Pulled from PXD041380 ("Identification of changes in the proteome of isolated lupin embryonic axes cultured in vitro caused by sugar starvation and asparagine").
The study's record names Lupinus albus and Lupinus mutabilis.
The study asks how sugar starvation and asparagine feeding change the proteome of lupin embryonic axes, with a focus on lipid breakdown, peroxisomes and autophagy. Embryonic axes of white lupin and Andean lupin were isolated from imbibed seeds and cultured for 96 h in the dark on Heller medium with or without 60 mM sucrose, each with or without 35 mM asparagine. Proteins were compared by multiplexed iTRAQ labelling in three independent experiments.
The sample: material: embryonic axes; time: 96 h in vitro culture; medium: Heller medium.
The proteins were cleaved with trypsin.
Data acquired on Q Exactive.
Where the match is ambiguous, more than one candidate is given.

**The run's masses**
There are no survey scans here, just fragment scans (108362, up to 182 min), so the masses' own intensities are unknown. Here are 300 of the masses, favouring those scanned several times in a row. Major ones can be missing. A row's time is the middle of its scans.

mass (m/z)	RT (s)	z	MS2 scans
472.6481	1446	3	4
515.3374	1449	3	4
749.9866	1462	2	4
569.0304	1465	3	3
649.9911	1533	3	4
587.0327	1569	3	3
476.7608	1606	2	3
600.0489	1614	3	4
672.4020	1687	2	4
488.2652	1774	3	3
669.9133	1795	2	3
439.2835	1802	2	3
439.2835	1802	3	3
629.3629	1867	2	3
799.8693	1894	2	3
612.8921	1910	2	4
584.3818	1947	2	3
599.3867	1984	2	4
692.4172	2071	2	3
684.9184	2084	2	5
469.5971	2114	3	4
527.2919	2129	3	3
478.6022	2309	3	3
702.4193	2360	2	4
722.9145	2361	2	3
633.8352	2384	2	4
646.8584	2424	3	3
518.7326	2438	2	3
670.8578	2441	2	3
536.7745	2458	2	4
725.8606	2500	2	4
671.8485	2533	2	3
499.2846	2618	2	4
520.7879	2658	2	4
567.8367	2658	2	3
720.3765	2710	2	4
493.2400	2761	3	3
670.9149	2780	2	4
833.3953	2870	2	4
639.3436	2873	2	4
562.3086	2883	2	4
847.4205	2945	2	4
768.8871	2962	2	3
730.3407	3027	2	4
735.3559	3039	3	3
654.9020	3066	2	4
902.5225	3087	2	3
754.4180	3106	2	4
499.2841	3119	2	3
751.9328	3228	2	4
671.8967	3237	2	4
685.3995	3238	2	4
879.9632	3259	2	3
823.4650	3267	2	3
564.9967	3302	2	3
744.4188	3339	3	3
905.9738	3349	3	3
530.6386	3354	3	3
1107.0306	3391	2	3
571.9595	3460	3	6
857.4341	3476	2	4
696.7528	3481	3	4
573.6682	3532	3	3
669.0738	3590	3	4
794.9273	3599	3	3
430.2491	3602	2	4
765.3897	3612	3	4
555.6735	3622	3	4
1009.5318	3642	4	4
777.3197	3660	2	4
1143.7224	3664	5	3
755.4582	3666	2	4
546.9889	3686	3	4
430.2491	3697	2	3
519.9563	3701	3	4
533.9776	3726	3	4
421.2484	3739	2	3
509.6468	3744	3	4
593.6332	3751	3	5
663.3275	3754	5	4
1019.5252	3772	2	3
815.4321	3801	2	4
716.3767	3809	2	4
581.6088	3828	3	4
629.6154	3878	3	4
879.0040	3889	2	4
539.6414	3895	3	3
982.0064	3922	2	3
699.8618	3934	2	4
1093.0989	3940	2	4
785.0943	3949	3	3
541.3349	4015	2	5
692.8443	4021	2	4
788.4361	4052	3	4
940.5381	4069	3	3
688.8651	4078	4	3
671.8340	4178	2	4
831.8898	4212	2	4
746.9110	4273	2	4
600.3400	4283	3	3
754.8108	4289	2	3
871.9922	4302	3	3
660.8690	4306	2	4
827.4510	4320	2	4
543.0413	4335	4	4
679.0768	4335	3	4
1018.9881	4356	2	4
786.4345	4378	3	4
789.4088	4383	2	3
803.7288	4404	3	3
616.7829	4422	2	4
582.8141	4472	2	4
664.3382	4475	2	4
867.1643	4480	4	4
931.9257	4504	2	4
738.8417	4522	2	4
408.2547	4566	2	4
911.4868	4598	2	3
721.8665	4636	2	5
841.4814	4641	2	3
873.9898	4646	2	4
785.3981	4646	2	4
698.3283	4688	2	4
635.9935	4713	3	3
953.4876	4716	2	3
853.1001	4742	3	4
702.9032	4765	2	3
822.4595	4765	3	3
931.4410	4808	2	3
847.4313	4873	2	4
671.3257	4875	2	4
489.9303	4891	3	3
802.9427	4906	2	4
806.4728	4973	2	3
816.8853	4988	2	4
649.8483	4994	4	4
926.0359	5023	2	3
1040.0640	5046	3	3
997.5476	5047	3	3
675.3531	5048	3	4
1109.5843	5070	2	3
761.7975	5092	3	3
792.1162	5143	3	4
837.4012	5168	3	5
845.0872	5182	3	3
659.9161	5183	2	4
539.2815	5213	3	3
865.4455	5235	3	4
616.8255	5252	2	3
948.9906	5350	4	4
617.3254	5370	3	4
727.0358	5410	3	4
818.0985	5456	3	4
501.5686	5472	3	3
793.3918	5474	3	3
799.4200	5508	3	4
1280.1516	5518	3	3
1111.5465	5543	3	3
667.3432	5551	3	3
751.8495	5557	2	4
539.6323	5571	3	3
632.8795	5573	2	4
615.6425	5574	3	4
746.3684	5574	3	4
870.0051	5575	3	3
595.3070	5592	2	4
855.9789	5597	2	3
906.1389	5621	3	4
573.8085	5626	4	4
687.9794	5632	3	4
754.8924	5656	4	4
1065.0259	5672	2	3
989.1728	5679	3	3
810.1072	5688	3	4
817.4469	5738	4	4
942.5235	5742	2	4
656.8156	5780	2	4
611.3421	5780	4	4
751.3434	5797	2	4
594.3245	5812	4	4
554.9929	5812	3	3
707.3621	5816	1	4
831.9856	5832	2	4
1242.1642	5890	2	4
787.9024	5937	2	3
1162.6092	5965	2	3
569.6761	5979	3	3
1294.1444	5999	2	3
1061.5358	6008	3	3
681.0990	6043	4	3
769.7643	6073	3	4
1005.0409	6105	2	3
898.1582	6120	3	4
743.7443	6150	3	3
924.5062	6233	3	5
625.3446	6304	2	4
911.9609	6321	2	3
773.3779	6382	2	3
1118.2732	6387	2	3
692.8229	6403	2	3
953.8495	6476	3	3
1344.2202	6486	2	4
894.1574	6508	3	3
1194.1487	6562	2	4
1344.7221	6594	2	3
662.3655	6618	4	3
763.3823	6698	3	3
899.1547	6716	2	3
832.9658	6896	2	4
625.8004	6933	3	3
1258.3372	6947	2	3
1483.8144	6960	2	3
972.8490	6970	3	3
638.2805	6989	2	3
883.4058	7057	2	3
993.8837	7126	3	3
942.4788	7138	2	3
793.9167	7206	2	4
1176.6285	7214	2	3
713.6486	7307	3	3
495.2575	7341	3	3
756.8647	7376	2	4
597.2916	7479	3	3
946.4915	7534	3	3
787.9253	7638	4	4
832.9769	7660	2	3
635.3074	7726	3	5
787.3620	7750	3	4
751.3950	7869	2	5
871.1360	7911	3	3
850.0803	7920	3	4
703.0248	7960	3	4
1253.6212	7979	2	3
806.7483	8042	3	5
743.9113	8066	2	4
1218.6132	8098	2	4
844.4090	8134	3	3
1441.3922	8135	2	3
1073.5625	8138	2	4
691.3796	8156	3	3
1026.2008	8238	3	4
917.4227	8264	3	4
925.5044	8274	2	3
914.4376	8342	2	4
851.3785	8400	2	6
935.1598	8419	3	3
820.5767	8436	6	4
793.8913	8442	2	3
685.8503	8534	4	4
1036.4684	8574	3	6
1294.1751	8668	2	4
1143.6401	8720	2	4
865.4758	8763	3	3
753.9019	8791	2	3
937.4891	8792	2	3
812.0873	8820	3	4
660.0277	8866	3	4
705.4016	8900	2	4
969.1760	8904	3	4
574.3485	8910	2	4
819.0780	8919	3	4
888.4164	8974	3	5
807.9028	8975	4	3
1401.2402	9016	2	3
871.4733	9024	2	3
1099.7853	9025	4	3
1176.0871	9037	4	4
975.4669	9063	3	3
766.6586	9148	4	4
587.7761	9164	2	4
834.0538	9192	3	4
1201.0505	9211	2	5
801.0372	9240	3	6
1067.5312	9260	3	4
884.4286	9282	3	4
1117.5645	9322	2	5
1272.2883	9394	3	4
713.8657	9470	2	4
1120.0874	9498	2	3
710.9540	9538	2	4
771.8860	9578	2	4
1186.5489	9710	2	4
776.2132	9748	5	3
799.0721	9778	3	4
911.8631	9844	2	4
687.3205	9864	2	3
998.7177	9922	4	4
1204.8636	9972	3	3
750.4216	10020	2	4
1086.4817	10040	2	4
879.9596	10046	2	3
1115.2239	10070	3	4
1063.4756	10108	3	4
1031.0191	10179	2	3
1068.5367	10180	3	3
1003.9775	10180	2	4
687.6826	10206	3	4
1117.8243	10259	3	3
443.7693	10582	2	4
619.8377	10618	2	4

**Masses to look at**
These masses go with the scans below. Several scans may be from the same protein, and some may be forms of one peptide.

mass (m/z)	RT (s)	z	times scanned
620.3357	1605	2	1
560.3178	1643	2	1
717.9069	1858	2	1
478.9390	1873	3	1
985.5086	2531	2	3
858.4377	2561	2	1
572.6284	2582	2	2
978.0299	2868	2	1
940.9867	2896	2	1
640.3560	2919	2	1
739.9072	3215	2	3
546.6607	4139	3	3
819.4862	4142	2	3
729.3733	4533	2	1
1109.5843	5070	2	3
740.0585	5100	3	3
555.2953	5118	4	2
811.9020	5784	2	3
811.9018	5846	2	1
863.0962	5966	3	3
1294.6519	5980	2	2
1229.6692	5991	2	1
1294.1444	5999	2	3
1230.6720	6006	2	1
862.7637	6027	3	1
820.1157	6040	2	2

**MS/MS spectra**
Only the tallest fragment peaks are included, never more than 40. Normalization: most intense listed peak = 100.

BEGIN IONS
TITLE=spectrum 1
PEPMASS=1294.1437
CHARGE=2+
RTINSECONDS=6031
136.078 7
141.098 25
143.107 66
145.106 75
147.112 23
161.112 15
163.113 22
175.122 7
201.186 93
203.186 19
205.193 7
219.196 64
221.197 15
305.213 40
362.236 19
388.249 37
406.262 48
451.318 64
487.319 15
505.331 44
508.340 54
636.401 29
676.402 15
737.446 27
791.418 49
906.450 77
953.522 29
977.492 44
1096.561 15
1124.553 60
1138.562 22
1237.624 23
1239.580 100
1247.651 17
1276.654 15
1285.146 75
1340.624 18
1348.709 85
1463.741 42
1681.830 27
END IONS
Peak labels: intact tag (305.213), b1 (406.262), y1 (451.318), b2-H2O (487.319), b2 (505.331), y2 (508.340), y4 (636.401), b5 (676.402), y5 (737.446), b6 (791.418), b7 (906.450), y7 (953.522), b8 (977.492), a9 (1096.561), b9 (1124.553), b10 (1239.580), y9 (1247.651), precursor-H2O++ (1285.146), b11 (1340.624), y10 (1348.709), y11 (1463.741), y13 (1681.830)
Possible sequences: {"[iTRAQ8plex]-TVGGGDDAFN[Deamidated]TFFSETGAGK[iTRAQ8plex]": 0.99}

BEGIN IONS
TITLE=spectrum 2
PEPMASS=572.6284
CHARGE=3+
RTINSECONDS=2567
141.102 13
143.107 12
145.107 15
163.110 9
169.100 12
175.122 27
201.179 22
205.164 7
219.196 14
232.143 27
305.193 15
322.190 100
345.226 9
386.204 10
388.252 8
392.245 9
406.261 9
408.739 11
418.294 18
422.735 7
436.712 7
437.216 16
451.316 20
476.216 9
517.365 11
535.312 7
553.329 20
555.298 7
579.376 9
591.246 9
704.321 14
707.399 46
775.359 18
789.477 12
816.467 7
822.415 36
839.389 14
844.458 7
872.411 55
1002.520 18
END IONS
Peak labels: y1 (175.122), y2 (232.143), b1 (406.261), b5++ (422.735), y8++ (436.712), y4 (476.216), b2-H2O (535.312), b2 (553.329), y5 (591.246), y6 (704.321), b4 (707.399), y7 (775.359), a5 (816.467), b5 (844.458), y8 (872.411)
Possible sequences: {"[iTRAQ8plex]-TFPGHPALDEDGR": 0.99}

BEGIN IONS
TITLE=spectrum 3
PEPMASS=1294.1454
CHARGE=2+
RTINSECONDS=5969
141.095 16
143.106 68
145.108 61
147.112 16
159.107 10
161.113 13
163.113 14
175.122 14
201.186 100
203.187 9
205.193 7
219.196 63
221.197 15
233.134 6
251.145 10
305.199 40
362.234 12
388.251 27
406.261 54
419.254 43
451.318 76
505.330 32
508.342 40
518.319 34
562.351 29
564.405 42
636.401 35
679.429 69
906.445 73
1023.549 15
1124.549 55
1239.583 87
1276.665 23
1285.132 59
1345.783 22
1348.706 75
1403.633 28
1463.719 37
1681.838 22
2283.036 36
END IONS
Same precursor as scan 1. Shared peaks include that scan's b9, b10, y1, y2, y4, y10, y11 and y13.
Peak labels: b1 (406.261), y1 (451.318), b2 (505.330), y2 (508.342), b3 (562.351), y4 (636.401), b7 (906.445), b9 (1124.549), b10 (1239.583), precursor-H2O++ (1285.132), y10 (1348.706), y11 (1463.719), y13 (1681.838)
Possible sequences: {"[iTRAQ8plex]-TVGGGDDAFN[Deamidated]TFFSETGAGK[iTRAQ8plex]": 0.90}

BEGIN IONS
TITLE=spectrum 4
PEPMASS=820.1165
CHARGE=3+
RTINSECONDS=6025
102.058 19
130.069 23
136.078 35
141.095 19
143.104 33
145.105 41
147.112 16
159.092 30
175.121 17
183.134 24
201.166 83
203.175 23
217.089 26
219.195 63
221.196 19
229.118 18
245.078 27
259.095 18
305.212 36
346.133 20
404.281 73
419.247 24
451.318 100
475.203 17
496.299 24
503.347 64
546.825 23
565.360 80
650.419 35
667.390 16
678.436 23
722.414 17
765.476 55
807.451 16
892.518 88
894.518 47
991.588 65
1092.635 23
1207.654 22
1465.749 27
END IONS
Peak labels: int(EV) (229.118), int(DE) (245.078), intact tag (305.212), b1 (404.281), y1 (451.318), b2 (503.347), y2 (565.360), b3 (650.419), y4 (765.476), b6 (892.518), y5 (894.518), b7 (991.588), b8 (1092.635), b9 (1207.654), b11 (1465.749)
Possible sequences: {"[iTRAQ8plex]-VVFGGQVTDEEVESLNK[iTRAQ8plex]": 0.99}

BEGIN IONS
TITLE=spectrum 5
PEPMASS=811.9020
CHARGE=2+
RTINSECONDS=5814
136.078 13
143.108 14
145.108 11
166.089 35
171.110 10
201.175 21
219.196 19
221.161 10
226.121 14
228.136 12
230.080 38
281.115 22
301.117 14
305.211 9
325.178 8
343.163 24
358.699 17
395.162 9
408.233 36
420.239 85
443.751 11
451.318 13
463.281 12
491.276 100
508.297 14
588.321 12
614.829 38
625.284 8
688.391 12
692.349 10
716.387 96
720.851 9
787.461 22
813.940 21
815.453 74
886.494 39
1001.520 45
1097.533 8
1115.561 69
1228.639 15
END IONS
Peak labels: y1 (166.089), int(QV) (228.136), y2 (281.115), intact tag (305.211), int(DNL) (343.163), y4 (395.162), b1 (420.239), a2 (463.281), b2 (491.276), b3 (588.321), a4 (688.391), b4 (716.387), a5 (787.461), b5 (815.453), b6 (886.494), b7 (1001.520), b8 (1115.561), b9 (1228.639)
Possible sequences: {"[iTRAQ8plex]-DAPQVADNLGGDF": 0.99}

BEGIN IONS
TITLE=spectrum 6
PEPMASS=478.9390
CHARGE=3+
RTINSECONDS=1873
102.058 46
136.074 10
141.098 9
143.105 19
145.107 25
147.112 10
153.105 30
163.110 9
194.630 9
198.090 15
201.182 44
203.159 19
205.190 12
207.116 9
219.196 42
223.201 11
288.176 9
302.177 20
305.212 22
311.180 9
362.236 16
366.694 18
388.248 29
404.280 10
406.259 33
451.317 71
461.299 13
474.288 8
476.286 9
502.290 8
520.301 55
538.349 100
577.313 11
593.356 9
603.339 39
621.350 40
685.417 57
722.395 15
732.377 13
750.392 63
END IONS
Peak labels: intact tag (305.212), b1 (406.259), y1 (451.317), b2-H2O (502.290), b2 (520.301), y2 (538.349), a3 (593.356), b3-H2O (603.339), b3 (621.350), y3 (685.417), a4 (722.395), b4-H2O (732.377), b4 (750.392)
Possible sequences: {"[iTRAQ8plex]-TNTEFSK[iTRAQ8plex]": 0.99}

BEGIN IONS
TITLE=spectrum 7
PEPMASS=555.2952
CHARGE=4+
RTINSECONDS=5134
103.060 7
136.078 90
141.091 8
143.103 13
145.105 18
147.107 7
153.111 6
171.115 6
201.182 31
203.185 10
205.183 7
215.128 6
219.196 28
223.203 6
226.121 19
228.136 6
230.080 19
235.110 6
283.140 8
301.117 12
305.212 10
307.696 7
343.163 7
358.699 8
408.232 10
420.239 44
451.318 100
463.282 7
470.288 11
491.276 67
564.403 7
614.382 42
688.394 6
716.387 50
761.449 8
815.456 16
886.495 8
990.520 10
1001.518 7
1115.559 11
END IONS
Against scan 5, this peptide measures about 595.36 Da heavier. Recurring here: that scan's b1, b2, b4, b5, b6, b7 and b8. Moved by the same mass: that scan's y1 to 761.449 (y3 here), y4 to 990.520 (y6 here).
Peak labels: int(QV) (228.136), intact tag (305.212), y2++ (307.696), int(DNL) (343.163), b1 (420.239), y1 (451.318), a2 (463.282), b2 (491.276), y2 (614.382), a4 (688.394), b4 (716.387), y3 (761.449), b5 (815.456), b6 (886.495), y6 (990.520), b7 (1001.518), b8 (1115.559)
Possible sequences: {"[iTRAQ8plex]-DAPQVADNLGGDFYK[iTRAQ8plex]": 0.99}

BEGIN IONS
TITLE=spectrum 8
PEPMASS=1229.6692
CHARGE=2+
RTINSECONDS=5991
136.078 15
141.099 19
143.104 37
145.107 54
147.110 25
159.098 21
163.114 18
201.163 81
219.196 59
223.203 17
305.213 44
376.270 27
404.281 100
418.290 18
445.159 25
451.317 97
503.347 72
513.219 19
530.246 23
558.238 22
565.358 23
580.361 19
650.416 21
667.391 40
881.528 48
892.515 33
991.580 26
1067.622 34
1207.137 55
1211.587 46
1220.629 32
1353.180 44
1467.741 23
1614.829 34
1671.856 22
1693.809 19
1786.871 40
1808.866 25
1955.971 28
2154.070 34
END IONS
The same neutral mass as scan 4, in a different charge state. Shared peaks include that scan's b1, b2, b3, b6, b7, y1 and y2.
Peak labels: intact tag (305.213), b1 (404.281), y1 (451.317), b2 (503.347), y2 (565.358), b3 (650.416), b6 (892.515), b7 (991.580), y10 (1467.741), y15 (1955.971)
Possible sequences: {"[iTRAQ8plex]-VVFGGQVTDEEVESLNK[iTRAQ8plex]": 0.90}

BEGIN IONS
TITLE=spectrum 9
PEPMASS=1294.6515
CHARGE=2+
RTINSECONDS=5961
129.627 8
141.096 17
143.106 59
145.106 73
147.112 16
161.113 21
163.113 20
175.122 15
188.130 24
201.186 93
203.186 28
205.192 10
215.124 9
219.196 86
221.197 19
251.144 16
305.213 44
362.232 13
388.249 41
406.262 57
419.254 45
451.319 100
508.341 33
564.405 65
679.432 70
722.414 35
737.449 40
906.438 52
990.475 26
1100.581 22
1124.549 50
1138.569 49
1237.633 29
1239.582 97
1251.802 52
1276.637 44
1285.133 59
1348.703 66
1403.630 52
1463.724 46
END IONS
Peak labels: intact tag (305.213), b1 (406.262), y1 (451.319), y2 (508.341), y5 (737.449), b7 (906.438), y8 (1100.581), b9 (1124.549), b10 (1239.582), precursor-H2O++ (1285.133), y10 (1348.703), y11 (1463.724)
Possible sequences: {"[iTRAQ8plex]-TVGGGDDAFN[Deamidated]TFFSETGAGK[iTRAQ8plex] picked at isotope +1": 0.85, "[iTRAQ8plex]-TVGGGDDAFNTFFSETGAGK[iTRAQ8plex] picked at isotope +2": 0.05}
Deamidation and a 13C precursor both add about 1 Da.

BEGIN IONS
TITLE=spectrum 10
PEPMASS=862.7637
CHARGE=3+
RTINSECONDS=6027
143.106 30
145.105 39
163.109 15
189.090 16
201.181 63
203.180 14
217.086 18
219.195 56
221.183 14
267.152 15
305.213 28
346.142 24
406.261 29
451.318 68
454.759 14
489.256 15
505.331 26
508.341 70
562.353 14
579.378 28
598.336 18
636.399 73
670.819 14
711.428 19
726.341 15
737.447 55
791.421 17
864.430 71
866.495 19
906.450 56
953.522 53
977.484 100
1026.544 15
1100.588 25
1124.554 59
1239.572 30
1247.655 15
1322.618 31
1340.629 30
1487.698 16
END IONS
Compared with scan 1, this peptide measures about 1.00 Da lighter. Shared peaks include that scan's b8, b9, y1, y2, y4, y5, y7 and y9.
Peak labels: intact tag (305.213), b1 (406.261), y1 (451.318), b2 (505.331), y2 (508.341), b3 (562.353), y3 (579.378), y4 (636.399), y5 (737.447), b6 (791.421), y6 (866.495), b7 (906.450), y7 (953.522), b8 (977.484), y8 (1100.588), b9 (1124.554), y9 (1247.655), b11-NH3 (1322.618)
Possible sequences: {"[iTRAQ8plex]-TVGGGDDAFNTFFSETGAGK[iTRAQ8plex]": 0.90}

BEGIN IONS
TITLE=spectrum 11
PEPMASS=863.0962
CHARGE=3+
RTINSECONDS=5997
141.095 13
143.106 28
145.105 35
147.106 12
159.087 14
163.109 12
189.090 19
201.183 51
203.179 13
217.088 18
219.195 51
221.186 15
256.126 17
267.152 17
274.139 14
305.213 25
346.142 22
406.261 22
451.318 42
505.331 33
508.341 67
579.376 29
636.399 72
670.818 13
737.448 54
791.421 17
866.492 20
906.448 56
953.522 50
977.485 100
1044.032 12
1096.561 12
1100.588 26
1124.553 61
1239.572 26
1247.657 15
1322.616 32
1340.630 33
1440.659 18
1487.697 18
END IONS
The same neutral mass as scan 1, in a different charge state. Recurring here: scan 1's b10, b11, y1, y2, y4, y5, y7 and y9.
Peak labels: intact tag (305.213), b1 (406.261), y1 (451.318), b2 (505.331), y2 (508.341), y3 (579.376), y4 (636.399), y5 (737.448), b6 (791.421), y6 (866.492), b7 (906.448), y7 (953.522), b8 (977.485), a9 (1096.561), y8 (1100.588), b9 (1124.553), b10 (1239.572), y9 (1247.657), b11-H2O (1322.616), b11 (1340.630), b12 (1487.697)
Possible sequences: {"[iTRAQ8plex]-TVGGGDDAFN[Deamidated]TFFSETGAGK[iTRAQ8plex]": 0.98}

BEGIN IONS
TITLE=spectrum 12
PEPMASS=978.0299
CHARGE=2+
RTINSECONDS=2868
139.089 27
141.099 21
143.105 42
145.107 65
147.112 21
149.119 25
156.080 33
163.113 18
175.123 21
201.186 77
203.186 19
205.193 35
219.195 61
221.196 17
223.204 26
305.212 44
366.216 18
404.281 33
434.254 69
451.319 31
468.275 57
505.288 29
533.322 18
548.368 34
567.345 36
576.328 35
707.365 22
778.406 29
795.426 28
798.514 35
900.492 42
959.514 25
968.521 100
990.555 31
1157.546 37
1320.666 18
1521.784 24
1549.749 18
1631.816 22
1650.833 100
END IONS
Peak labels: y1 (156.080), intact tag (305.212), y3 (366.216), b1 (434.254), b2 (505.288), b3 (576.328), b4 (707.365), b5 (778.406), b9++ (795.426), y4 (798.514), b11++ (900.492), b8 (1157.546), y11 (1521.784)
Possible sequences: {"[iTRAQ8plex]-EAAMATYDK[iTRAQ8plex]PIH": 0.99}

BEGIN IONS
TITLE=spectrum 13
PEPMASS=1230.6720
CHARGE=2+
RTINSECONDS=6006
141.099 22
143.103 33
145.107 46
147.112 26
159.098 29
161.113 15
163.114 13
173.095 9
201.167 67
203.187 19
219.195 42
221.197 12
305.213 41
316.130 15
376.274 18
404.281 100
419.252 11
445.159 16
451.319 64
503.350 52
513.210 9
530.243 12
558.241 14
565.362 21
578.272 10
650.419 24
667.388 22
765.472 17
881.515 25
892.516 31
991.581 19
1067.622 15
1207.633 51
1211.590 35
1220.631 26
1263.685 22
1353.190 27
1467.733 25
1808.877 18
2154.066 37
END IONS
Peak labels: intact tag (305.213), b1 (404.281), y1 (451.319), b2 (503.350), y2 (565.362), b3 (650.419), y4 (765.472), b6 (892.516), b7 (991.581), y10 (1467.733)
Possible sequences: {"[iTRAQ8plex]-VVFGGQVTDEEVESLNK[iTRAQ8plex] picked at isotope +2": 0.99}

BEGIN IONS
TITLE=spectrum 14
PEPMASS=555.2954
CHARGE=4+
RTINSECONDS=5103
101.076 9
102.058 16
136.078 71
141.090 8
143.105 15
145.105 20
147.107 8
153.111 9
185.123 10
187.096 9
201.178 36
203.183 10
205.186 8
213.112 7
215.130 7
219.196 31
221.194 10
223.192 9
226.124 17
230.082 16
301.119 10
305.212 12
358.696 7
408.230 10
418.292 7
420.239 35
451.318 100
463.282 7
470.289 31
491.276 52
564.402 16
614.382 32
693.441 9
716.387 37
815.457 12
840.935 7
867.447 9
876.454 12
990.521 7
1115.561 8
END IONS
The same precursor as scan 7. Shared peaks include that scan's b1, b2, b4, b5, b8, y1, y2 and y6.
Peak labels: intact tag (305.212), b1 (420.239), y1 (451.318), a2 (463.282), b2 (491.276), y2 (614.382), b4 (716.387), b5 (815.457), y6 (990.521), b8 (1115.561)
Possible sequences: {"[iTRAQ8plex]-DAPQVADNLGGDFYK[iTRAQ8plex]": 0.99}

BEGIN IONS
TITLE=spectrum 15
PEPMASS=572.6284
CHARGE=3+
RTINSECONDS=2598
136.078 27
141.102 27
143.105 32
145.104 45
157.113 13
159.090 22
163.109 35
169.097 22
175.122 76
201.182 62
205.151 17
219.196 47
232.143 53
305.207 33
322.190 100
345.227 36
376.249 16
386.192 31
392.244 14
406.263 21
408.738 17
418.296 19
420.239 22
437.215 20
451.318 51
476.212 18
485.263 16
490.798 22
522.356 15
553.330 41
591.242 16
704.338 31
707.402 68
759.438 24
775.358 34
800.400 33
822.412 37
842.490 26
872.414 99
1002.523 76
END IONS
The same precursor as scan 2. Shared peaks include that scan's b2, b4, y1, y2, y4, y5, y7 and y8.
Peak labels: y1 (175.122), y2 (232.143), b1 (406.263), y4 (476.212), b2 (553.330), y5 (591.242), b4 (707.402), y7 (775.358), y8 (872.414)
Possible sequences: {"[iTRAQ8plex]-TFPGHPALDEDGR": 0.99}

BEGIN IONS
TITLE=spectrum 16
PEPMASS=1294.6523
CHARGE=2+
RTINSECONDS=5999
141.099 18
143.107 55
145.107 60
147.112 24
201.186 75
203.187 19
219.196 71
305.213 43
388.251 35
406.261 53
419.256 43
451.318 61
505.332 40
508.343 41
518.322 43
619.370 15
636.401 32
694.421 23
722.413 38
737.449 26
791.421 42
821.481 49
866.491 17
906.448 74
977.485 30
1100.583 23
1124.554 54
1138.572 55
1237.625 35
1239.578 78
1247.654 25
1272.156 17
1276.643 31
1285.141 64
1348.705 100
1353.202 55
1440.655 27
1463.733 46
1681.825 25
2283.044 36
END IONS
Peak labels: intact tag (305.213), b1 (406.261), y1 (451.318), b2 (505.332), y2 (508.343), b4 (619.370), y4 (636.401), y5 (737.449), b6 (791.421), y6 (866.491), b7 (906.448), b8 (977.485), y8 (1100.583), b9 (1124.554), b10 (1239.578), y9 (1247.654), precursor-H2O++ (1285.141), y10 (1348.705), y11 (1463.733), y13 (1681.825)
Possible sequences: {"[iTRAQ8plex]-TVGGGDDAFN[Deamidated]TFFSETGAGK[iTRAQ8plex] picked at isotope +1": 0.90}

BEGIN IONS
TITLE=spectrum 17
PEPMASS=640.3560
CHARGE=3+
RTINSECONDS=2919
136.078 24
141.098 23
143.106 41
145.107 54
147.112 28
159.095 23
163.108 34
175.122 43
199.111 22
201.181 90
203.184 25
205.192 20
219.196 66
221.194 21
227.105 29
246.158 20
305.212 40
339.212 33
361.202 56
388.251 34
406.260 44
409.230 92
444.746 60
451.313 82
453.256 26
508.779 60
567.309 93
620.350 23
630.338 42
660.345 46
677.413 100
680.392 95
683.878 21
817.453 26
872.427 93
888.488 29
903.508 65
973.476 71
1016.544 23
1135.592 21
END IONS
Peak labels: intact tag (305.212), y3++ (339.212), b4++ (409.230), b5++ (444.746), y1 (451.313), b6++ (508.779), b2 (567.309), y3 (677.413), b3 (680.392), b4 (817.453), b5 (888.488), y5 (903.508), b6 (1016.544)
Possible sequences: {"[iTRAQ8plex]-FDLHAQPEPEK[iTRAQ8plex]": 0.99}

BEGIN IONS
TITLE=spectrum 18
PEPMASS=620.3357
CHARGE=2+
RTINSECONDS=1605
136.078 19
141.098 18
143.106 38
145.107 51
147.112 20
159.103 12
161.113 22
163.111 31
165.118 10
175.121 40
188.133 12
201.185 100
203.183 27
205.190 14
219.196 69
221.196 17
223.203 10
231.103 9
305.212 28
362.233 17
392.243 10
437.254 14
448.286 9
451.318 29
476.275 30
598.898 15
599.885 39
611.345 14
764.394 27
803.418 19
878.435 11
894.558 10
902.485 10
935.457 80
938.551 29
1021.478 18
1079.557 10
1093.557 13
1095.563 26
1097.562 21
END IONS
Peak labels: immonium Y (136.078), y1 (175.121), intact tag (305.212), b1 (362.233), y3 (437.254), a2 (448.286), b2 (476.275), y6 (764.394), b5 (803.418), y7 (878.435), b6 (902.485)
Possible sequences: {"[iTRAQ8plex]-GNPTEVYR": 0.99}

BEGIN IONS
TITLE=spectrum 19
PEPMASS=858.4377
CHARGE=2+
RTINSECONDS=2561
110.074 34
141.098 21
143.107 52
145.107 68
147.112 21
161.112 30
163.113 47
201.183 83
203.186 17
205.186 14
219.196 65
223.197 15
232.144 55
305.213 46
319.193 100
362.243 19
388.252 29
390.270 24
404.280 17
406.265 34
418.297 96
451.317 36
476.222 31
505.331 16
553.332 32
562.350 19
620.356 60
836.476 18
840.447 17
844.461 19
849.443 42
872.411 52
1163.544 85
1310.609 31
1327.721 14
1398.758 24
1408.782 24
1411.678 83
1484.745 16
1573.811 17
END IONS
The same neutral mass as scan 2, at another charge and at about the same time. Shared peaks include that scan's b1, b2, b5, y2 and y8.
Peak labels: immonium H (110.074), y2 (232.144), intact tag (305.213), b1 (406.265), b2 (553.332), b5 (844.461), precursor-H2O++ (849.443), y8 (872.411), y11 (1163.544), y12 (1310.609), b11 (1484.745)
Possible sequences: {"[iTRAQ8plex]-TFPGHPALDEDGR": 0.90}

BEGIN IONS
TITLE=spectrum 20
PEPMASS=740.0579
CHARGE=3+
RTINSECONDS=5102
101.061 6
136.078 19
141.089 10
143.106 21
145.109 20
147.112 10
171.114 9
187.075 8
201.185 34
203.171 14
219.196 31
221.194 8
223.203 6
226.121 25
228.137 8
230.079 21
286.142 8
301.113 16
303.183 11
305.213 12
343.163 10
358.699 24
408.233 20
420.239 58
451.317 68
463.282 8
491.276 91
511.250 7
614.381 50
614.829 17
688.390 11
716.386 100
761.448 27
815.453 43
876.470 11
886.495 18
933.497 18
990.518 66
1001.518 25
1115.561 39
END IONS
Same neutral mass as scan 7, in a different charge state. Recurring here: that scan's b5, b6, b7, b8, y1, y2, y3 and y6.
Peak labels: int(VA) (171.114), int(ADN) (301.113), intact tag (305.213), int(DNL) (343.163), b1 (420.239), y1 (451.317), a2 (463.282), b2 (491.276), int(PQVAD) (511.250), y2 (614.381), a4 (688.390), b4 (716.386), y3 (761.448), b5 (815.453), y4 (876.470), b6 (886.495), y5 (933.497), y6 (990.518), b7 (1001.518), b8 (1115.561)
Possible sequences: {"[iTRAQ8plex]-DAPQVADNLGGDFYK[iTRAQ8plex]": 0.99}

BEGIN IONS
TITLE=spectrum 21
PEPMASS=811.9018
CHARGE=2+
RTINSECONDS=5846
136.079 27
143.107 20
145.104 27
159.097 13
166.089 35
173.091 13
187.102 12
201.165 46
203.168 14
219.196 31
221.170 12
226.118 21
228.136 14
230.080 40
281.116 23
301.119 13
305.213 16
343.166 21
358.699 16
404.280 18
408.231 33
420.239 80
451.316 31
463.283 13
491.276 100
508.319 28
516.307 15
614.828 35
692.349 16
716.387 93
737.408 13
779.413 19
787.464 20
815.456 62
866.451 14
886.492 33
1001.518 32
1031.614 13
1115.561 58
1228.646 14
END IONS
The same precursor as scan 5. The peaks in common include that scan's b2, b4, b5, b6, b7, b8, b9 and y2.
Peak labels: int(PQ) (226.118), int(QV) (228.136), y2 (281.116), intact tag (305.213), b1 (420.239), a2 (463.283), b2 (491.276), b4 (716.387), a5 (787.464), b5 (815.456), b6 (886.492), b7 (1001.518), b8 (1115.561), b9 (1228.646)
Possible sequences: {"[iTRAQ8plex]-DAPQVADNLGGDF": 0.99}

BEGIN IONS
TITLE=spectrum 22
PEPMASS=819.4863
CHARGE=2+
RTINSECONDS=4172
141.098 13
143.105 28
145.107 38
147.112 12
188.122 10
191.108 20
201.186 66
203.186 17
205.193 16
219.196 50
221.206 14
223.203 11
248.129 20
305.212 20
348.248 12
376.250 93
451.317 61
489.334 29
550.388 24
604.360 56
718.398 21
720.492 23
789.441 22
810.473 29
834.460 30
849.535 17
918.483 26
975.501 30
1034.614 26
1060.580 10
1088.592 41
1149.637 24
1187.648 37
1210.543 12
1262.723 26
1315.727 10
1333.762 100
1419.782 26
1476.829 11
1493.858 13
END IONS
Peak labels: intact tag (305.212), b1 (376.250), y1 (451.317), b2 (489.334), y2 (550.388), b3 (604.360), b4 (718.398), y4 (720.492), b5 (789.441), y5 (849.535), b6 (918.483), b7 (975.501), y7 (1034.614), b8 (1088.592), y8 (1149.637), b9 (1187.648), y9 (1262.723)
Possible sequences: {"[iTRAQ8plex]-AIDNAEGLVK[iTRAQ8plex]": 0.99}

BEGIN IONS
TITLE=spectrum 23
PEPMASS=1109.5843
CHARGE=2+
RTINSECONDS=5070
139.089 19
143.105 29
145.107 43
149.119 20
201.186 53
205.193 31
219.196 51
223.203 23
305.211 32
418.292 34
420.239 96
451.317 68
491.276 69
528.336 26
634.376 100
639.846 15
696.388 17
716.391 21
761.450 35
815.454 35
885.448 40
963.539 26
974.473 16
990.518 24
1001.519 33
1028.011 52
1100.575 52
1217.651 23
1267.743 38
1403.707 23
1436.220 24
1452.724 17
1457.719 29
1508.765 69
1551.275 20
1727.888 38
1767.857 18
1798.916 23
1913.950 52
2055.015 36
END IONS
Same neutral mass as scan 14, in a different charge state. Shared peaks include that scan's b1, b2, b4, b5, y1 and y6.
Peak labels: intact tag (305.211), b1 (420.239), y1 (451.317), b2 (491.276), b4 (716.391), y3 (761.450), b5 (815.454), y6 (990.518), b7 (1001.519), precursor-H2O++ (1100.575), y8 (1217.651), y10 (1403.707), b12 (1457.719), y13 (1727.888), b14 (1767.857), y14 (1798.916)
Possible sequences: {"[iTRAQ8plex]-DAPQVADNLGGDFYK[iTRAQ8plex]": 0.99}

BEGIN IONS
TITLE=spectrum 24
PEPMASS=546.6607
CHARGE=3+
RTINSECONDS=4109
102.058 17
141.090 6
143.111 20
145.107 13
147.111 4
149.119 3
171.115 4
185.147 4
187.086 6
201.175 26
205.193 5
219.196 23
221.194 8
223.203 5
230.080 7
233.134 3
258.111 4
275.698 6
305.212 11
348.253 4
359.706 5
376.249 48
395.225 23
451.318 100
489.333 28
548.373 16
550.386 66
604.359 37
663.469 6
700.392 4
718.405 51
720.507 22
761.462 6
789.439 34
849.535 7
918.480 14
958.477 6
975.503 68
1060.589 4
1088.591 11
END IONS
Same neutral mass as scan 22, in a different charge state. The peaks in common include that scan's b4, b5, b6, b7, b8, y1, y2 and y5.
Peak labels: y2++ (275.698), intact tag (305.212), a1 (348.253), b1 (376.249), y1 (451.318), b2 (489.333), y2 (550.386), b3 (604.359), y3 (663.469), b4-H2O (700.392), b4 (718.405), b5 (789.439), y5 (849.535), b6 (918.480), b7-NH3 (958.477), b7 (975.503), a8 (1060.589), b8 (1088.591)
Possible sequences: {"[iTRAQ8plex]-AIDNAEGLVK[iTRAQ8plex]": 0.99}

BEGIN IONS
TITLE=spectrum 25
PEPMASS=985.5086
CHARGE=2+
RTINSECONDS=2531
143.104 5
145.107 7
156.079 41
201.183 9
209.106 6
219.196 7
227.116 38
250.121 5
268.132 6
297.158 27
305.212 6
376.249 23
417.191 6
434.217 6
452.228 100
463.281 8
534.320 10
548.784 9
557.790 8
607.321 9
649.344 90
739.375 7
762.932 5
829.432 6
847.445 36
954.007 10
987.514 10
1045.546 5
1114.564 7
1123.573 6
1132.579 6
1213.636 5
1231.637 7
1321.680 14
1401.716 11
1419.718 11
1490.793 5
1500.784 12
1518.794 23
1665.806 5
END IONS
Peak labels: none made
Possible sequences: unidentified

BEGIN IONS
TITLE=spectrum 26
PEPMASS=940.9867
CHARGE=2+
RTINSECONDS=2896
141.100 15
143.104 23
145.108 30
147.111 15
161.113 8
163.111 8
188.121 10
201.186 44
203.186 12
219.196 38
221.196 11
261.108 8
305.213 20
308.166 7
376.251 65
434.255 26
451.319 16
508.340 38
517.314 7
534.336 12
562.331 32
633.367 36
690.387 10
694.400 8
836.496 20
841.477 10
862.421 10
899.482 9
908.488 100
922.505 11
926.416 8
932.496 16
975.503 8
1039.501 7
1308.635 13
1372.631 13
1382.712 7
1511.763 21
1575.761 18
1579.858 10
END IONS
Peak labels: intact tag (305.213), b1 (434.255), y1 (451.319), y2 (508.340), y4 (694.400), y5 (841.477), b6-CH4SO (862.421), precursor-CH4SO++ (908.488), b6 (926.416), b7-CH4SO (975.503), b7 (1039.501), b10-CH4SO (1308.635), b10 (1372.631), y11-CH4SO (1382.712)
Possible sequences: {"[iTRAQ8plex]-EM[Oxidation]SGSNIFADGK[iTRAQ8plex] picked at isotope +1": 0.99}

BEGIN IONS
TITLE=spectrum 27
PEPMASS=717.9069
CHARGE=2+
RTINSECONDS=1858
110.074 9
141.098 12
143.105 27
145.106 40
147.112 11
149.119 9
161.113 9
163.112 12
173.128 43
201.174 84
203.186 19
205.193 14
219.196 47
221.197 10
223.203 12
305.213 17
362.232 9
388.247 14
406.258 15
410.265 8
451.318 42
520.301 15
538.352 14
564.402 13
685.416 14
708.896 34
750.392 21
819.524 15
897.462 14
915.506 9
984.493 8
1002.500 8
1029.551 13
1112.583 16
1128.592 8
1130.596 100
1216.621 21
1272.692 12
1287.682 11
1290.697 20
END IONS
The same neutral mass as scan 6, in a different charge state and at about the same time. Recurring here: that scan's b1, b2, b4, y1, y2 and y3.
Peak labels: intact tag (305.213), b1 (406.258), y1 (451.318), b2 (520.301), y2 (538.352), y3 (685.416), precursor-H2O++ (708.896), b4 (750.392), b5 (897.462), y5 (915.506), b6 (984.493), y6 (1029.551)
Possible sequences: {"[iTRAQ8plex]-TNTEFSK[iTRAQ8plex]": 0.99}

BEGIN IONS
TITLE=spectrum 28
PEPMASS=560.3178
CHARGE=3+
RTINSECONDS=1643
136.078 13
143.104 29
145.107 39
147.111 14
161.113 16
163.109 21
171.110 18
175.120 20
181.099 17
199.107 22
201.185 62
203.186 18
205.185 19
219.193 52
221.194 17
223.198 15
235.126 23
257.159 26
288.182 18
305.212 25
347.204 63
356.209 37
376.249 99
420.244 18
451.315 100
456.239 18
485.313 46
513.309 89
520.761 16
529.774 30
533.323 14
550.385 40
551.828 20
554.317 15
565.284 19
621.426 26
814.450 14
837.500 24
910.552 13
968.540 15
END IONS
Peak labels: int(PT-H2O) (181.099), int(PT) (199.107), b2++ (257.159), intact tag (305.212), b4-H2O++ (347.204), b4++ (356.209), b1 (376.249), y1 (451.315), b6-H2O++ (456.239), a2 (485.313), b2 (513.309), b7-H2O++ (520.761), b7++ (529.774), y2 (550.385), precursor-H2O+++ (554.317), b8++ (565.284), y3 (621.426), y5 (837.500), y6 (968.540)
Possible sequences: {"[iTRAQ8plex]-AHPTMSEAVK[iTRAQ8plex]": 0.99}

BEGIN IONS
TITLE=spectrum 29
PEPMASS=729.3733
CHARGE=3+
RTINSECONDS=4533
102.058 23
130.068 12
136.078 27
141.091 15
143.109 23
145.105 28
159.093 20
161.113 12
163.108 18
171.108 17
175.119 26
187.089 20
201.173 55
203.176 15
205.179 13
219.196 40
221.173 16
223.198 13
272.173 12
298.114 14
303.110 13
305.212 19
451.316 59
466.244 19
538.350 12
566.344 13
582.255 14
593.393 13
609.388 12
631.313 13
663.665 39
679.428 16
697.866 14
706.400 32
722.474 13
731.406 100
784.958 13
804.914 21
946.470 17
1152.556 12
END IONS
Peak labels: intact tag (305.212), y1 (451.316), y2 (538.350), y3 (609.388), y4 (722.474), y12++ (784.958)
Possible sequences: {"[Acetyl]-MEGEEGSQQPHLVLASK[iTRAQ8plex]": 0.90}

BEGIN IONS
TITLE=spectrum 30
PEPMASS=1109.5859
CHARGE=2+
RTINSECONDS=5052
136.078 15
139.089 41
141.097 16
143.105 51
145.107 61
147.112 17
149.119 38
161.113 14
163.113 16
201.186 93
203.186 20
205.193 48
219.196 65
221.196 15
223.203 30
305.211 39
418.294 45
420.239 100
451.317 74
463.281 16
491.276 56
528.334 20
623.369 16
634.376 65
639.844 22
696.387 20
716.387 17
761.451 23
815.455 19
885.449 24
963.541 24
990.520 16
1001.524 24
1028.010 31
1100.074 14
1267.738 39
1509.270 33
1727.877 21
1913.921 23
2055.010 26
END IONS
The same precursor as scan 23 and at about the same time. Shared peaks include scan 23's b2, b4, b5, b7, y1, y3, y6 and y13.
Peak labels: intact tag (305.211), b1 (420.239), y1 (451.317), a2 (463.281), b2 (491.276), b4 (716.387), y3 (761.451), b5 (815.455), y6 (990.520), b7 (1001.524), y13 (1727.877)
Possible sequences: {"[iTRAQ8plex]-DAPQVADNLGGDFYK[iTRAQ8plex]": 0.99}

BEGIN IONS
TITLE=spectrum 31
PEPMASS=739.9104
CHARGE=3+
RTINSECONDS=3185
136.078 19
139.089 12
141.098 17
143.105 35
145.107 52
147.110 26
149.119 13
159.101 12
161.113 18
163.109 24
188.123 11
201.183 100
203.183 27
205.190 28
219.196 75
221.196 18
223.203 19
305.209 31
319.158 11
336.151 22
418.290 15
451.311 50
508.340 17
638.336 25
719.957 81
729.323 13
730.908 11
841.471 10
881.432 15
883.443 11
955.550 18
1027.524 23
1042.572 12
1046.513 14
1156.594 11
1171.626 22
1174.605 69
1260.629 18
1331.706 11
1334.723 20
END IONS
Peak labels: none made
Possible sequences: none found

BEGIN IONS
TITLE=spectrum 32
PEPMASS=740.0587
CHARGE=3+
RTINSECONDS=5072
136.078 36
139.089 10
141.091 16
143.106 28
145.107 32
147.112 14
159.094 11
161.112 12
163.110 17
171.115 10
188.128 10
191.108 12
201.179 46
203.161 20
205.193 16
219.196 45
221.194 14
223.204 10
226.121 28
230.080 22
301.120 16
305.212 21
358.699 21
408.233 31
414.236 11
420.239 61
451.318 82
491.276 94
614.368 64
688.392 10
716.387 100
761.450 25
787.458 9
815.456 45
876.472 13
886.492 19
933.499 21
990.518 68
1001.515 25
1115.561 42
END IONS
The same neutral mass as scan 23, at another charge and at about the same time. Shared peaks include scan 23's b1, b2, b4, b5, b7, y1, y3 and y6.
Peak labels: intact tag (305.212), b1 (420.239), y1 (451.318), b2 (491.276), a4 (688.392), b4 (716.387), y3 (761.450), a5 (787.458), b5 (815.456), y4 (876.472), b6 (886.492), y5 (933.499), y6 (990.518), b7 (1001.515), b8 (1115.561)
Possible sequences: {"[iTRAQ8plex]-DAPQVADNLGGDFYK[iTRAQ8plex]": 0.99}

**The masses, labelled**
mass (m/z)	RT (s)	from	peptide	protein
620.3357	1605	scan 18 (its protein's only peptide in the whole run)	[iTRAQ8plex]-GNPTEVYR	Putative chloroplast envelope protein translocase, IAP75 (A0A6A5NRV5) (rests on one peptide)
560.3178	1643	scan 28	[iTRAQ8plex]-AHPTMSEAVK[iTRAQ8plex]	Putative dihydrolipoyl dehydrogenase (A0A6A4PJ50)
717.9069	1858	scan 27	[iTRAQ8plex]-TNTEFSK[iTRAQ8plex]	Putative CBS domain-containing protein (A0A6A5LYE5)
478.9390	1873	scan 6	[iTRAQ8plex]-TNTEFSK[iTRAQ8plex]	Putative CBS domain-containing protein (A0A6A5LYE5)
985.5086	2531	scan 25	unassigned	-
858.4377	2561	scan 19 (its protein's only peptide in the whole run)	[iTRAQ8plex]-TFPGHPALDEDGR	Putative Rab-GTPase-TBC domain-containing protein (A0A6A4QCA0) (rests on one peptide)
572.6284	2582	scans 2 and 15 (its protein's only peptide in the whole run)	[iTRAQ8plex]-TFPGHPALDEDGR	Putative Rab-GTPase-TBC domain-containing protein (A0A6A4QCA0) (rests on one peptide)
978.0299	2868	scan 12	[iTRAQ8plex]-EAAMATYDK[iTRAQ8plex]PIH	Putative dihydrolipoyl dehydrogenase (A0A6A4PJ50)
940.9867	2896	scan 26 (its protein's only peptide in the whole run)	[iTRAQ8plex]-EM[Oxidation]SGSNIFADGK[iTRAQ8plex] picked at isotope +1	Putative DNA oxidative demethylase (A0A6A4Q5B2) (rests on one peptide)
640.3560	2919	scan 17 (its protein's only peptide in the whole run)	[iTRAQ8plex]-FDLHAQPEPEK[iTRAQ8plex]	carotenoid 9,10-dioxygenase (A0A6A4NMA3) (rests on one peptide)
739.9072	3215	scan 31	unassigned	-
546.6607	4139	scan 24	[iTRAQ8plex]-AIDNAEGLVK[iTRAQ8plex]	Putative dihydrolipoyl dehydrogenase (A0A6A4PJ50)
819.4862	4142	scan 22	[iTRAQ8plex]-AIDNAEGLVK[iTRAQ8plex]	Putative dihydrolipoyl dehydrogenase (A0A6A4PJ50)
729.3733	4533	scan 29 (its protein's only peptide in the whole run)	[Acetyl]-MEGEEGSQQPHLVLASK[iTRAQ8plex]	26S proteasome regulatory subunit RPN7 (A0A6A4Q3M5) (rests on one peptide)
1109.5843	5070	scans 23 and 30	[iTRAQ8plex]-DAPQVADNLGGDFYK[iTRAQ8plex]	Putative CBS domain-containing protein (A0A6A5LYE5)
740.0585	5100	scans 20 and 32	[iTRAQ8plex]-DAPQVADNLGGDFYK[iTRAQ8plex]	Putative CBS domain-containing protein (A0A6A5LYE5)
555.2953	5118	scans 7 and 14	[iTRAQ8plex]-DAPQVADNLGGDFYK[iTRAQ8plex]	Putative CBS domain-containing protein (A0A6A5LYE5)
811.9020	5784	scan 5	[iTRAQ8plex]-DAPQVADNLGGDF	Putative CBS domain-containing protein (A0A6A5LYE5)
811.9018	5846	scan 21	[iTRAQ8plex]-DAPQVADNLGGDF	Putative CBS domain-containing protein (A0A6A5LYE5)
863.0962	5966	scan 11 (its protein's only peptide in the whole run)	[iTRAQ8plex]-TVGGGDDAFN[Deamidated]TFFSETGAGK[iTRAQ8plex]	Tubulin alpha chain (A0A6A4PQZ3) (rests on one peptide)
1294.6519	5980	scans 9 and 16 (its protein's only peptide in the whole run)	[iTRAQ8plex]-TVGGGDDAFN[Deamidated]TFFSETGAGK[iTRAQ8plex] picked at isotope +1	Tubulin alpha chain (A0A6A4PQZ3) (rests on one peptide)
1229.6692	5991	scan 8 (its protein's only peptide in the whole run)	[iTRAQ8plex]-VVFGGQVTDEEVESLNK[iTRAQ8plex]	Putative DNA oxidative demethylase (A0A6A4Q5B2) (rests on one peptide)
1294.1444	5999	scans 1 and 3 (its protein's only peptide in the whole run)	[iTRAQ8plex]-TVGGGDDAFN[Deamidated]TFFSETGAGK[iTRAQ8plex]	Tubulin alpha chain (A0A6A4PQZ3) (rests on one peptide)
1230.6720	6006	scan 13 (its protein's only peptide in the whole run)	[iTRAQ8plex]-VVFGGQVTDEEVESLNK[iTRAQ8plex] picked at isotope +2	Putative DNA oxidative demethylase (A0A6A4Q5B2) (rests on one peptide)
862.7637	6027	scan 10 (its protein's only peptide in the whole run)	[iTRAQ8plex]-TVGGGDDAFNTFFSETGAGK[iTRAQ8plex]	Tubulin alpha chain (A0A6A4PQZ3) (rests on one peptide)
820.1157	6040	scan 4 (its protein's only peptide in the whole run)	[iTRAQ8plex]-VVFGGQVTDEEVESLNK[iTRAQ8plex]	Putative DNA oxidative demethylase (A0A6A4Q5B2) (rests on one peptide)

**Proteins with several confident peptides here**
- Scans 4, 8, 13 and 26: 2 peptides of Putative DNA oxidative demethylase (Lalb_Chr08g0242011, A0A6A4Q5B2, Lupinus albus). These scans cover residues 53-69 and 263-274 of its 297 residues.
- Scans 5, 6, 7, 14, 20, 21, 23, 27, 30 and 32: 3 peptides of Putative CBS domain-containing protein (Lalb_Chr17g0340421, A0A6A5LYE5, Lupinus albus). These scans cover residues 9-15 and 178-192 of its 443 residues.
- Scans 12, 22, 24 and 28: 3 peptides of Putative dihydrolipoyl dehydrogenase (Lalb_Chr13g0298771, A0A6A4PJ50, Lupinus albus). These scans cover residues 428-437 and 483-504 of its 505 residues.